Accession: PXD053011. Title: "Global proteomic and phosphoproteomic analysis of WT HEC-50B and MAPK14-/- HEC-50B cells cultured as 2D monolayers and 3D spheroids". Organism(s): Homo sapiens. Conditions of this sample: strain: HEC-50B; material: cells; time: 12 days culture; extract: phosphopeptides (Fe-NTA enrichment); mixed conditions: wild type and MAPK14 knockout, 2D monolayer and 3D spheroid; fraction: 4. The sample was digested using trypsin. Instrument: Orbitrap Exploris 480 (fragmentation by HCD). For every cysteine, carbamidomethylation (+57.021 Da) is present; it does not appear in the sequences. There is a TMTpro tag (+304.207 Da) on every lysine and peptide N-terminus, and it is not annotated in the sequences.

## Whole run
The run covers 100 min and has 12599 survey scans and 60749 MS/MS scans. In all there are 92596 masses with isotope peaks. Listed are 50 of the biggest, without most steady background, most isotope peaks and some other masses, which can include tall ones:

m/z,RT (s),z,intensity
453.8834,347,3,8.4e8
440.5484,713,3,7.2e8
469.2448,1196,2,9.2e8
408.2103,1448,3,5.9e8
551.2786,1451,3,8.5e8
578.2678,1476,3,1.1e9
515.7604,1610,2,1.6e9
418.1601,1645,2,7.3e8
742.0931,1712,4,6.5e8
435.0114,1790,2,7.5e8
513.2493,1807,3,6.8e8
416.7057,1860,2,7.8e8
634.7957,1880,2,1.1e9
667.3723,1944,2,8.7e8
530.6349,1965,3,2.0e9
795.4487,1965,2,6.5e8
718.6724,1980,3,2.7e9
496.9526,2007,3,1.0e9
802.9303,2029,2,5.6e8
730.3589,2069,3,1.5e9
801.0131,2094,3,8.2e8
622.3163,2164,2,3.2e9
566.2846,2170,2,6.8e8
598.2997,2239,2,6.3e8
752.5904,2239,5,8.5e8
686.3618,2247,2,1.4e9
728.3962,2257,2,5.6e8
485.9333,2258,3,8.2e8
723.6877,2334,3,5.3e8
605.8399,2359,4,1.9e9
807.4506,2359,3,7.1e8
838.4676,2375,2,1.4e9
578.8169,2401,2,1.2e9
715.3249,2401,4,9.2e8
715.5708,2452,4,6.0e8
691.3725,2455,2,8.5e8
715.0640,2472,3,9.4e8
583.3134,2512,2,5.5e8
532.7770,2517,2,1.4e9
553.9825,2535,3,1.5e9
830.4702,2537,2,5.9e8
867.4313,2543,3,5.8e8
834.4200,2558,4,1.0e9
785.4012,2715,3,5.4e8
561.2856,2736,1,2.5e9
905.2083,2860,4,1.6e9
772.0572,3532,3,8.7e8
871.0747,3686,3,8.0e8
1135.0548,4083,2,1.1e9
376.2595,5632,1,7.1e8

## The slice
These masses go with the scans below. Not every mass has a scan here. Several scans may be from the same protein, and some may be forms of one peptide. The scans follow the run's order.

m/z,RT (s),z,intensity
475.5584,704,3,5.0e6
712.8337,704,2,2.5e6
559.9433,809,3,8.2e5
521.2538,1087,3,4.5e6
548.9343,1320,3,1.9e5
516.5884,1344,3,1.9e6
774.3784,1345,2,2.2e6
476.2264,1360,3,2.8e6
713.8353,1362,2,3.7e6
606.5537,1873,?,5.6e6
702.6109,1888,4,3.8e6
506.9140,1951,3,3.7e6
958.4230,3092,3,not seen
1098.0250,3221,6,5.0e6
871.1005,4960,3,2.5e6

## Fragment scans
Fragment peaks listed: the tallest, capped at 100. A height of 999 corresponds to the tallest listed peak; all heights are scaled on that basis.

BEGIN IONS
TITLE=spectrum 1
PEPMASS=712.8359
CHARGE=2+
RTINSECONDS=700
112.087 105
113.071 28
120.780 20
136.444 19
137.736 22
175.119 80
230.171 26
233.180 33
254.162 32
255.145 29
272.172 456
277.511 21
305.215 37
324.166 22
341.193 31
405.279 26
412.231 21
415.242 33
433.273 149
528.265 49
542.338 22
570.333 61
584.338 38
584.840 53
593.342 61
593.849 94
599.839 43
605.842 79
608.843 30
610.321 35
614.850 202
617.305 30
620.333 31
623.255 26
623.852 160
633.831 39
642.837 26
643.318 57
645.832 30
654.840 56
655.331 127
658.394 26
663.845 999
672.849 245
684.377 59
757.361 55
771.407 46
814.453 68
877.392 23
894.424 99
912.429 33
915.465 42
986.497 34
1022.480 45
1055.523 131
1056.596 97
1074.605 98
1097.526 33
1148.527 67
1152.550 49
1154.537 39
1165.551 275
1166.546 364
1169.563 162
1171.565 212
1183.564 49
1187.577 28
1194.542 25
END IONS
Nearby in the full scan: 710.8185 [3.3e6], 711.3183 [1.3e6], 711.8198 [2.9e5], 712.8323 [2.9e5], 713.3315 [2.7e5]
Rank 1: QHNSSGAS[+79.9663]PR, 99%
Protein: BUD13 homolog (BUD13, Q9BRD0)
Labelled peaks: 175.12: y1+, 272.17: y2+, 433.27: b1+, 570.33: b2+, 684.38: b3+, 771.41: b4+, 915.47: b6+, 986.50: b7+, 254.16: y2-H2O+, 255.15: y2-NH3+, 341.19: y3-H3PO4+, 412.23: y4-H3PO4+, 643.32: y7-H3PO4+, 757.36: y8-H3PO4+, 894.42: y9-H3PO4+, 1055.52: b8-H3PO4+, 528.27: b8-H3PO4++, 405.28: a1+, 542.34: a2+, 663.85: precursor-H3PO4++, 112.09: immonium R-NH3, 305.22: intact tag

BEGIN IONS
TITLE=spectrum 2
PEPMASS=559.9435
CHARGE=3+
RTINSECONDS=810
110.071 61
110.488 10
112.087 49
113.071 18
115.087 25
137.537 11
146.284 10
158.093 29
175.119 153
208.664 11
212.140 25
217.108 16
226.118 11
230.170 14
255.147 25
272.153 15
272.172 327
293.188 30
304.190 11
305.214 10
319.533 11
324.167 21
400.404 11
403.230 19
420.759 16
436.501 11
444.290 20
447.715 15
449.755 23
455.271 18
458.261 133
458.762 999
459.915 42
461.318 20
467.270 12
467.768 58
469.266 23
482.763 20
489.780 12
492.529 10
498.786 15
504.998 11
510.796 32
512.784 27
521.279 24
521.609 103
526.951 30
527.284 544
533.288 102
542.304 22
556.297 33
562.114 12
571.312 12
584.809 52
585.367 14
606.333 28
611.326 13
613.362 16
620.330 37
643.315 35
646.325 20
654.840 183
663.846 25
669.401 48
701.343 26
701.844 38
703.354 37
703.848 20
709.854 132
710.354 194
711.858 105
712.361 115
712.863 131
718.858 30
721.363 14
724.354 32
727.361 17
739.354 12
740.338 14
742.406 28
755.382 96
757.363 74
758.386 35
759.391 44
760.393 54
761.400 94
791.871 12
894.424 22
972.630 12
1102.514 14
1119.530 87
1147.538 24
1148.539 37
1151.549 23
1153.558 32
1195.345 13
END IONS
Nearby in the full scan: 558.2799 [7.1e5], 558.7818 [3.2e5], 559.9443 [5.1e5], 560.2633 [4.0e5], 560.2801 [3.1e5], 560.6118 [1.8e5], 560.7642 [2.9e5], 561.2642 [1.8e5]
Rank 1: RPQHNSSGAS[+79.9663]PR, 99%
Protein: BUD13 homolog (BUD13, Q9BRD0)
Labelled peaks: 175.12: y1+, 272.17: y2+, 461.32: b1+, 469.27: b5++, 512.78: b6++, 556.30: b7++, 584.81: b8++, 620.33: b9++, 158.09: y1-NH3+, 255.15: y2-NH3+, 643.32: y7-H3PO4+, 757.36: y8-H3PO4+, 894.42: y9-H3PO4+, 447.72: y9-H3PO4++, 1119.53: y11-H3PO4+, 669.40: b3-NH3+, 611.33: b9-H2O++, 654.84: b10-H3PO4++, 527.28: precursor-H3PO4+++, 110.07: immonium H, 112.09: immonium R-NH3, 305.21: intact tag

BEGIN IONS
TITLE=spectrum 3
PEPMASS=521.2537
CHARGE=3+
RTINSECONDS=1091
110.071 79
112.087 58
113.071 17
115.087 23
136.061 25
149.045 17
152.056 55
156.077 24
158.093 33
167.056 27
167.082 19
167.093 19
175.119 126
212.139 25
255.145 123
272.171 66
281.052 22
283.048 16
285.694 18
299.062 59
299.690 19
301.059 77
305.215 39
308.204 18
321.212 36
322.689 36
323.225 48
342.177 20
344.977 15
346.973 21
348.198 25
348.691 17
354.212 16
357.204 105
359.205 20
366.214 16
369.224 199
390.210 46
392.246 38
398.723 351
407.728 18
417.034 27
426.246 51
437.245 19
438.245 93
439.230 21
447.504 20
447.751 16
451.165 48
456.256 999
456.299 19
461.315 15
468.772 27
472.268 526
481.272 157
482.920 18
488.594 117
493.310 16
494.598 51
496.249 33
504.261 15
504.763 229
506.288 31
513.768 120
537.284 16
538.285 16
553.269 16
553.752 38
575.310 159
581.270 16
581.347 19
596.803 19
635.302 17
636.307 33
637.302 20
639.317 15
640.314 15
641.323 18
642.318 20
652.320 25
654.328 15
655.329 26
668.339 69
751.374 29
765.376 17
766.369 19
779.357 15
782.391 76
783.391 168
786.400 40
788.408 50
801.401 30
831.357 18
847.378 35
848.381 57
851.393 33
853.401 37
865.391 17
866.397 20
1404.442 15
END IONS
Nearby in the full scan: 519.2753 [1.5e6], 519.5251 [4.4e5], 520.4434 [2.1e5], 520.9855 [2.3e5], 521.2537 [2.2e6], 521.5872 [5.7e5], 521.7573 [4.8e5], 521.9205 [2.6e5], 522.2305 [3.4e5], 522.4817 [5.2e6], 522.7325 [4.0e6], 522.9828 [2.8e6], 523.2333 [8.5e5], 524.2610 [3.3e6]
Rank 1: RHDT[+79.9663]PDPSPR, 99%
Protein: BUD13 homolog (BUD13, Q9BRD0)
Labelled peaks: 175.12: y1+, 272.17: y2+, 359.21: y3+, 456.26: y4+, 668.34: y6+, 461.32: b1+, 299.69: b2++, 357.20: b3++, 553.75: b6++, 158.09: y1-NH3+, 255.15: y2-NH3+, 342.18: y3-NH3+, 438.25: y4-H2O+, 439.23: y4-NH3+, 553.27: y5-H2O+, 751.37: y7-H3PO4+, 866.40: y8-H3PO4+, 581.35: b2-NH3+, 348.20: b3-H2O++, 348.69: b3-NH3++, 398.72: b4-H3PO4++, 504.76: b6-H3PO4++, 596.80: b8-H3PO4++, 488.59: precursor-H3PO4+++, 110.07: immonium H, 112.09: immonium R-NH3, 305.22: intact tag

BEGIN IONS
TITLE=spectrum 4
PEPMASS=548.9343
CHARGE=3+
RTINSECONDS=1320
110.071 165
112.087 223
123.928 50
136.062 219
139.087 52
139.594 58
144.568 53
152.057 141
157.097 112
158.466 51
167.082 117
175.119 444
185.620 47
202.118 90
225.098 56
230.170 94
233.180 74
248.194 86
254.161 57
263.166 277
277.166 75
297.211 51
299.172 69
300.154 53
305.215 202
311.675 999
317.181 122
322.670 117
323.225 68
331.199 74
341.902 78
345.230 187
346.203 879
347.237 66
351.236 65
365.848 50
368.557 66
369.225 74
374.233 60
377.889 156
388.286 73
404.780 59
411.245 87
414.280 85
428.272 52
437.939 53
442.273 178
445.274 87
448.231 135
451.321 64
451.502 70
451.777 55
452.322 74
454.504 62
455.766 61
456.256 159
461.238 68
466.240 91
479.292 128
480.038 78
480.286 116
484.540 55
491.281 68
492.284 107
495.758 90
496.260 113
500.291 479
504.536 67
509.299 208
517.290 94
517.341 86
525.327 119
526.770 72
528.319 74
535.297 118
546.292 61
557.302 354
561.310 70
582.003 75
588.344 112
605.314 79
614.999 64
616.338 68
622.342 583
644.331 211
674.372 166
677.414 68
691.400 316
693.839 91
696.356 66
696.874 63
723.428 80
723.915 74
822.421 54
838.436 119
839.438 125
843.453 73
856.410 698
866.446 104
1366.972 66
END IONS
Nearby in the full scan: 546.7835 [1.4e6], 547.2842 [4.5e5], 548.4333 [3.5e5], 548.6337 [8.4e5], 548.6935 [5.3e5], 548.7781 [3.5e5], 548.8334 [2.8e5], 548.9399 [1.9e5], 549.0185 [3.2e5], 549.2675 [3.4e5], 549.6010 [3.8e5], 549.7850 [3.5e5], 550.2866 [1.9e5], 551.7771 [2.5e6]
Rank 1: HDSPDPS[+79.9663]PPRR, 99%
Protein: BUD13 homolog (BUD13, Q9BRD0)
Labelled peaks: 175.12: y1+, 428.27: y3+, 525.33: y4+, 263.17: y4++, 442.27: b1+, 557.30: b2+, 644.33: b3+, 322.67: b3++, 856.41: b5+, 411.25: y3-NH3+, 691.40: y6-H3PO4+, 346.20: y6-H3PO4++, 495.76: y9-H3PO4++, 414.28: a1+, 616.34: a3+, 110.07: immonium H, 112.09: immonium R-NH3, 305.22: intact tag

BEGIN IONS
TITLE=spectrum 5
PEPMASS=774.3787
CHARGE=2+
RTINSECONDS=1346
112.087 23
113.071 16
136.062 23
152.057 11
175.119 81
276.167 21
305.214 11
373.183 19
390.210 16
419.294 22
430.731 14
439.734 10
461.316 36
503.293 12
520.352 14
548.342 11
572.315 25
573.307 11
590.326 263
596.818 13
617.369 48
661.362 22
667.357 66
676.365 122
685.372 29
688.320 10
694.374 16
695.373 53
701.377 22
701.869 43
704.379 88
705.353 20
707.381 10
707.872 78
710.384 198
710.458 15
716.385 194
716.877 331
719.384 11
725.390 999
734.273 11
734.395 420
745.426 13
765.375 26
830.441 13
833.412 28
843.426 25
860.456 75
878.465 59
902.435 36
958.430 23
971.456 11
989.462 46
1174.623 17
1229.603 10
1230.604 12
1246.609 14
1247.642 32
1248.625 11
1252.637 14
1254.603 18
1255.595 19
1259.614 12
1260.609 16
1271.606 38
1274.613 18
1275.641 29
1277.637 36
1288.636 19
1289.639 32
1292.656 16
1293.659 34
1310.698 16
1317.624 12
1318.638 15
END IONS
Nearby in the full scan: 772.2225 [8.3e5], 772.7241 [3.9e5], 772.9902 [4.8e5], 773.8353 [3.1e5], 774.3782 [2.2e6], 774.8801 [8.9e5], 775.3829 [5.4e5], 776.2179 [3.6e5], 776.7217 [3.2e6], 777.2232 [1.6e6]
Rank 1: RSS[+79.9663]QDSLNTR, 95% / RS[+79.9663]SQDSLNTR, 5%
Same sequence; the site is what is uncertain.
Protein: E3 ubiquitin-protein ligase MARCHF7 (MARCHF7, Q9H992)
Labelled peaks (top candidate): 175.12: y1+, 276.17: y2+, 390.21: y3+, 503.29: y4+, 590.33: y5+, 705.35: y6+, 833.41: y7+, 461.32: b1+, 548.34: b2+, 958.43: b5+, 373.18: y3-NH3+, 572.32: y5-H2O+, 688.32: y6-NH3+, 902.44: y8-H3PO4+, 989.46: y9-H3PO4+, 617.37: b3-H3PO4+, 745.43: b4-H3PO4+, 860.46: b5-H3PO4+, 430.73: b5-H3PO4++, 1174.62: b8-H3PO4+, 520.35: a2+, 725.39: precursor-H3PO4++, 765.38: precursor-H2O++, 112.09: immonium R-NH3, 305.21: intact tag

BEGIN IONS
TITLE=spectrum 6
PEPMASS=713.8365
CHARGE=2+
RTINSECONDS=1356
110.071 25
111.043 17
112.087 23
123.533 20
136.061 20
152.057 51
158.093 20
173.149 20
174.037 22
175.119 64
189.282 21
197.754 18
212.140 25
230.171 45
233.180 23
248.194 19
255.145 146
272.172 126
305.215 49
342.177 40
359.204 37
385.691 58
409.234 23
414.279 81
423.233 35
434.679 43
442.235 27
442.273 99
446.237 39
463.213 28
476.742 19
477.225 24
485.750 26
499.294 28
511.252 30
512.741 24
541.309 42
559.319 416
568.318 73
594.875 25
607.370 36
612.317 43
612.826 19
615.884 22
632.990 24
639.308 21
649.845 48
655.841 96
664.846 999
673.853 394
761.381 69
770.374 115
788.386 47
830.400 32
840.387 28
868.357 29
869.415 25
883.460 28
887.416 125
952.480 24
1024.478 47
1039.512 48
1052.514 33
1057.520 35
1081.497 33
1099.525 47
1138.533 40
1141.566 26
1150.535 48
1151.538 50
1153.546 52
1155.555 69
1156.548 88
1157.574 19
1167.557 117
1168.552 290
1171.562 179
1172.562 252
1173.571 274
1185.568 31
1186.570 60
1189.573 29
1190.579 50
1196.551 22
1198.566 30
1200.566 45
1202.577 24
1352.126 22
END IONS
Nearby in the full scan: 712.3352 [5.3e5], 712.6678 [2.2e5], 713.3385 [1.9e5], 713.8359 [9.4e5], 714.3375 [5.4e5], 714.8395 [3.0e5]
Rank 1: HGS[+79.9663]SDISSPR, 98%
Protein: BUD13 homolog (BUD13, Q9BRD0)
Labelled peaks: 175.12: y1+, 272.17: y2+, 359.20: y3+, 446.24: y4+, 559.32: y5+, 761.38: y7+, 442.27: b1+, 499.29: b2+, 868.36: b5+, 434.68: b5++, 158.09: y1-NH3+, 255.15: y2-NH3+, 342.18: y3-NH3+, 541.31: y5-H2O+, 830.40: y8-H3PO4+, 887.42: y9-H3PO4+, 568.32: b3-H3PO4+, 770.37: b5-H3PO4+, 385.69: b5-H3PO4++, 883.46: b6-H3PO4+, 442.24: b6-H3PO4++, 485.75: b7-H3PO4++, 1057.52: b8-H3PO4+, 414.28: a1+, 664.85: precursor-H3PO4++, 110.07: immonium H, 112.09: immonium R-NH3, 305.22: intact tag

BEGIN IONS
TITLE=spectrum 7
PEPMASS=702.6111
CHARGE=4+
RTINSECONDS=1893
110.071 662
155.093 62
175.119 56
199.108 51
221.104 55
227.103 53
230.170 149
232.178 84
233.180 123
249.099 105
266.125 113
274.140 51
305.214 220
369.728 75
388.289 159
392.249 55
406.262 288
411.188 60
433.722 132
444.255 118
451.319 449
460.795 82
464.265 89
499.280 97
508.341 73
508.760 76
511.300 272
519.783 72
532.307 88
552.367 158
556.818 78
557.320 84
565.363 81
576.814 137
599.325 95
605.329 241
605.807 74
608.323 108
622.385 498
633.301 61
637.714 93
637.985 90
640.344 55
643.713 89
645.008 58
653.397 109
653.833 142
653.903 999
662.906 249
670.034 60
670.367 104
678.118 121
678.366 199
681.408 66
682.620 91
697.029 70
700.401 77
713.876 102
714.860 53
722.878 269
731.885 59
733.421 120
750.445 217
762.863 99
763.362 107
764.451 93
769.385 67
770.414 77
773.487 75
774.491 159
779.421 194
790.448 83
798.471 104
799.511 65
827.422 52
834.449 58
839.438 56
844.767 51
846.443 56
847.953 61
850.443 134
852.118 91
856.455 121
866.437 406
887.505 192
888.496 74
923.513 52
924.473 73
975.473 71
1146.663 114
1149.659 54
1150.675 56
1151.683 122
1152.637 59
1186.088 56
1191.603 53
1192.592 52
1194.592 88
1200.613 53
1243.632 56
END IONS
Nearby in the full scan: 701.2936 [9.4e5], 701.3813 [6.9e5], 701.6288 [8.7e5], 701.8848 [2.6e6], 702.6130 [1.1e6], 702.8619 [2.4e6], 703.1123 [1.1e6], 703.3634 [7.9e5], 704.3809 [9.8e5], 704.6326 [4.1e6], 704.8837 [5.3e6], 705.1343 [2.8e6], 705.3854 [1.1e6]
Rank 1: KNS[+79.9663]GCGYSIHQHQGNK, 85% / KNSGCGYS[+79.9663]IHQHQGNK, 15%
Same sequence; the site is what is uncertain.
Protein: Arf-GAP with SH3 domain, ANK repeat and PH domain-containing protein 3 (ASAP3, Q8TDY4)
Labelled peaks (top candidate): 451.32: y1+, 565.36: y2+, 622.39: y3+, 750.45: y4+, 887.51: y5+, 444.26: y5++, 576.81: y7++, 733.42: y4-NH3+, 460.80: b3-H3PO4++, 722.88: b8-H3PO4++, 762.86: b8-H2O++, 763.36: b8-NH3++, 779.42: b9-H3PO4++, 847.95: b10-H3PO4++, 678.12: precursor-H3PO4++++, 110.07: immonium H, 305.21: intact tag, 678.37: precursor-H3PO4++++ 13C

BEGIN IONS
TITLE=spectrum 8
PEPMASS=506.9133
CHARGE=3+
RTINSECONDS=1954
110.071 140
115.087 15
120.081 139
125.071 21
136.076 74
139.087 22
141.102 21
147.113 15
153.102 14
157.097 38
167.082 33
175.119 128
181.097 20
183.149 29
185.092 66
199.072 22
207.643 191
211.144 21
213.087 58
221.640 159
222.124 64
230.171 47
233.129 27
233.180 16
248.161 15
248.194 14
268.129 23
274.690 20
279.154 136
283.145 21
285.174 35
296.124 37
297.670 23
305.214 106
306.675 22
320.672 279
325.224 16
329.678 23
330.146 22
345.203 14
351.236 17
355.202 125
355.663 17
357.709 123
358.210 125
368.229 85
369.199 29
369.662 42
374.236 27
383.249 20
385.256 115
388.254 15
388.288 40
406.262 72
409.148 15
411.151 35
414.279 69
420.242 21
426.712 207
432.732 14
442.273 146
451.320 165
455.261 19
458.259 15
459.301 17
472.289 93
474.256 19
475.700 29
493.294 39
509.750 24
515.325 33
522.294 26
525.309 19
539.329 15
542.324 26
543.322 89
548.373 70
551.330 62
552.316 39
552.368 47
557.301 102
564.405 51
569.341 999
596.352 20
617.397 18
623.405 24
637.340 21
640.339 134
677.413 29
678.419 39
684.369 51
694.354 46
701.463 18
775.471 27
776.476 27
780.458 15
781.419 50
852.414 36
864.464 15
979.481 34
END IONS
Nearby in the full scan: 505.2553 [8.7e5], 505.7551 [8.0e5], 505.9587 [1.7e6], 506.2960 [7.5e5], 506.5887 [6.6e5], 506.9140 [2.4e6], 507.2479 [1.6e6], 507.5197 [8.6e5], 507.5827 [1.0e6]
Rank 1: HDT[+79.9663]PDPSPLR, 99%
Protein: BUD13 homolog (BUD13, Q9BRD0)
Labelled peaks: 175.12: y1+, 385.26: y3+, 472.29: y4+, 569.34: y5+, 285.17: y5++, 684.37: y6+, 781.42: y7+, 442.27: b1+, 221.64: b1++, 557.30: b2+, 279.15: b2++, 369.66: b3++, 475.70: b5++, 368.23: y3-NH3+, 455.26: y4-NH3+, 551.33: y5-H2O+, 552.32: y5-NH3+, 864.46: y8-H3PO4+, 432.73: y8-H3PO4++, 979.48: y9-H3PO4+, 640.34: b3-H3PO4+, 320.67: b3-H3PO4++, 369.20: b4-H3PO4++, 852.41: b5-H3PO4+, 426.71: b5-H3PO4++, 414.28: a1+, 474.26: precursor-H3PO4+++, 157.10: int PS-CO, 167.08: int PS-H2O, 183.15: int PL-CO, 185.09: int PS, 211.14: int PL, 213.09: int PD, 110.07: immonium H, 305.21: intact tag

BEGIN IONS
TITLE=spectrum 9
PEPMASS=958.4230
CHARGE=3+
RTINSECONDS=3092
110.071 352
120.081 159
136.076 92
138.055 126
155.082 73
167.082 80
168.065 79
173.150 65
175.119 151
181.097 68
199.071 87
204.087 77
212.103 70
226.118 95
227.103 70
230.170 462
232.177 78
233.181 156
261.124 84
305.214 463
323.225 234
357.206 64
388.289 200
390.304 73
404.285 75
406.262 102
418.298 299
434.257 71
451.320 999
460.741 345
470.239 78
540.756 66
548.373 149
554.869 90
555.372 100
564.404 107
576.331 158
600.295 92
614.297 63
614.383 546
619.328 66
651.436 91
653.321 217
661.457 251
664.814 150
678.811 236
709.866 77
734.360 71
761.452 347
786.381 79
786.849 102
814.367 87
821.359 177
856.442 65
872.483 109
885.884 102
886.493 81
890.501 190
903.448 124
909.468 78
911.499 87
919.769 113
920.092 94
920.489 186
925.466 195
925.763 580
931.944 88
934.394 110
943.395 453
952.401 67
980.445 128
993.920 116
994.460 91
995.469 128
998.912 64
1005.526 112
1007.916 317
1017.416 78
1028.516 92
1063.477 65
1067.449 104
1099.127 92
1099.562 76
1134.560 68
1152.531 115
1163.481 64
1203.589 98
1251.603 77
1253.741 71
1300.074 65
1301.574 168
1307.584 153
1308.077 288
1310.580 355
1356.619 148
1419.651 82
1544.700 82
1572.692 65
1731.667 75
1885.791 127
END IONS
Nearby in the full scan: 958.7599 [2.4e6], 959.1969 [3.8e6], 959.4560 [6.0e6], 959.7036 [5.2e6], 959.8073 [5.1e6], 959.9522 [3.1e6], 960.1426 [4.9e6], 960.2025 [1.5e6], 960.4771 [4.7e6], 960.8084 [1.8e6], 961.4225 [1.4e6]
Rank 1: TNREDCFESES[+79.9663]EDEFYK, 99%
Protein: G-protein coupled receptor-associated sorting protein 2 (GPRASP2, Q96D09)
Labelled peaks: 451.32: y1+, 614.38: y2+, 761.45: y3+, 890.50: y4+, 1005.53: y5+, 1134.56: y6+, 406.26: b1+, 460.74: b5++, 540.76: b6++, 614.30: b7++, 1356.62: b8+, 678.81: b8++, 1572.69: b10+, 786.85: b10++, 872.48: y4-H2O+, 1203.59: y7-H3PO4+, 1419.65: y9-H3PO4+, 903.45: b5-NH3+, 1063.48: b6-NH3+, 821.36: b11-H3PO4++, 885.88: b12-H3PO4++, 1885.79: b13-H3PO4+, 943.40: b13-H3PO4++, 1007.92: b14-H3PO4++, 1544.70: a10+, 925.76: precursor-H3PO4+++, 120.08: immonium F, 136.08: immonium Y, 305.21: intact tag

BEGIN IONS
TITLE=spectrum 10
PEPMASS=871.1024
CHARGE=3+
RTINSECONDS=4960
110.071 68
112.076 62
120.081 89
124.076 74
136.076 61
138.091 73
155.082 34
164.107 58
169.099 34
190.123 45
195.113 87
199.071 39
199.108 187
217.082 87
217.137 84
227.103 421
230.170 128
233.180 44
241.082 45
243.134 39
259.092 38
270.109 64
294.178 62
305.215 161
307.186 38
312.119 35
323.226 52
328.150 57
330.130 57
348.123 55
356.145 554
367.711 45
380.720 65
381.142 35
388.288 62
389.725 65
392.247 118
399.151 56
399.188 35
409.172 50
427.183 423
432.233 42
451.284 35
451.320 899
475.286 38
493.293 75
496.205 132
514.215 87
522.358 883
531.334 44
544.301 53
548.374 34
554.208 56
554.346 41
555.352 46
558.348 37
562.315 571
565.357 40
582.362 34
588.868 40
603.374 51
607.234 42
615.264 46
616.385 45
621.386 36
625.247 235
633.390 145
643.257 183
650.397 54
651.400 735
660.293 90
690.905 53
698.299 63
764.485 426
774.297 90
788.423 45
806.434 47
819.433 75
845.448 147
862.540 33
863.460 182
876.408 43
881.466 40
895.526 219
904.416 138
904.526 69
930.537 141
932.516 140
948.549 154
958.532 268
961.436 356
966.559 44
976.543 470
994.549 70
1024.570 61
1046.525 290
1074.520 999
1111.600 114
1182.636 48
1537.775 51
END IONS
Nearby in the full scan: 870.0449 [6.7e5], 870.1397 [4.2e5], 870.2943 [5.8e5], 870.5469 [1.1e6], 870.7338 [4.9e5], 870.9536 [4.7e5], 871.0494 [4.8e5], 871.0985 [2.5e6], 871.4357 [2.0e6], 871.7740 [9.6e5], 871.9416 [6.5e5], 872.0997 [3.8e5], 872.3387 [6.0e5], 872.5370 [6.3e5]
Rank 1: STS[+79.9663]PFGIPEEASEMLEAK, 98%
Protein: G-protein coupled receptor-associated sorting protein 2 (GPRASP2, Q96D09)
Labelled peaks: 451.32: y1+, 522.36: y2+, 651.40: y3+, 764.49: y4+, 895.53: y5+, 1024.57: y6+, 1111.60: y7+, 1182.64: y8+, 1537.78: y11+, 392.25: b1+, 493.29: b2+, 660.29: b3+, 904.42: b5+, 961.44: b6+, 1074.52: b7+, 633.39: y3-H2O+, 475.29: b2-H2O+, 562.32: b3-H3PO4+, 806.43: b5-H3PO4+, 863.46: b6-H3PO4+, 976.54: b7-H3PO4+, 1046.53: a7+, 199.07: int SE-H2O, 199.11: int PE-CO, 217.08: int SE, 227.10: int PE, 241.08: int EE-H2O, 243.13: int LE, 259.09: int EE, 312.12: int EEA-H2O, 330.13: int EEA, 348.12: int SEM, 356.15: int PEE, 427.18: int PEEA, 514.22: int PEEAS, 643.26: int PEEASE, 120.08: immonium F, 305.22: intact tag

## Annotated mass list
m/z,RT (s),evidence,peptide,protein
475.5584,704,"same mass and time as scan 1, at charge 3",QHNSSGAS[+79.9663]PR,BUD13
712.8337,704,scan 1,QHNSSGAS[+79.9663]PR,BUD13
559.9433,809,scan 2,RPQHNSSGAS[+79.9663]PR,BUD13
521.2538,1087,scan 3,RHDT[+79.9663]PDPSPR,BUD13
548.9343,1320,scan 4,HDSPDPS[+79.9663]PPRR,BUD13
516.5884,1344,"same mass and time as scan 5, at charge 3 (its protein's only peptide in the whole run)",RSS[+79.9663]QDSLNTR (site uncertain),MARCHF7 (rests on one peptide)
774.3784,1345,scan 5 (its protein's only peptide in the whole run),RSS[+79.9663]QDSLNTR (site uncertain),MARCHF7 (rests on one peptide)
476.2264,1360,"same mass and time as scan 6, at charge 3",HGS[+79.9663]SDISSPR,BUD13
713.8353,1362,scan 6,HGS[+79.9663]SDISSPR,BUD13
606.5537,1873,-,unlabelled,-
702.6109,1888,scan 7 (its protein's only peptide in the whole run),KNS[+79.9663]GCGYSIHQHQGNK (site uncertain),ASAP3 (rests on one peptide)
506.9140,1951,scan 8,HDT[+79.9663]PDPSPLR,BUD13
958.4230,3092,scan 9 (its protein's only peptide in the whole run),TNREDCFESES[+79.9663]EDEFYK,GPRASP2 (rests on one peptide)
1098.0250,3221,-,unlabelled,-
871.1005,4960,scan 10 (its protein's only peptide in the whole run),STS[+79.9663]PFGIPEEASEMLEAK,GPRASP2 (rests on one peptide)

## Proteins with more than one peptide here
- Scans 1, 2, 3, 4, 6 and 8: 6 peptides of BUD13 homolog (BUD13, Q9BRD0). These scans cover residues 144-153, 157-166, 195-216 and 233-242 of its 619 residues.
- Scans 9 and 10: 2 peptides of G-protein coupled receptor-associated sorting protein 2 (GPRASP2, Q96D09). These scans cover residues 320-336 and 510-527 of its 838 residues.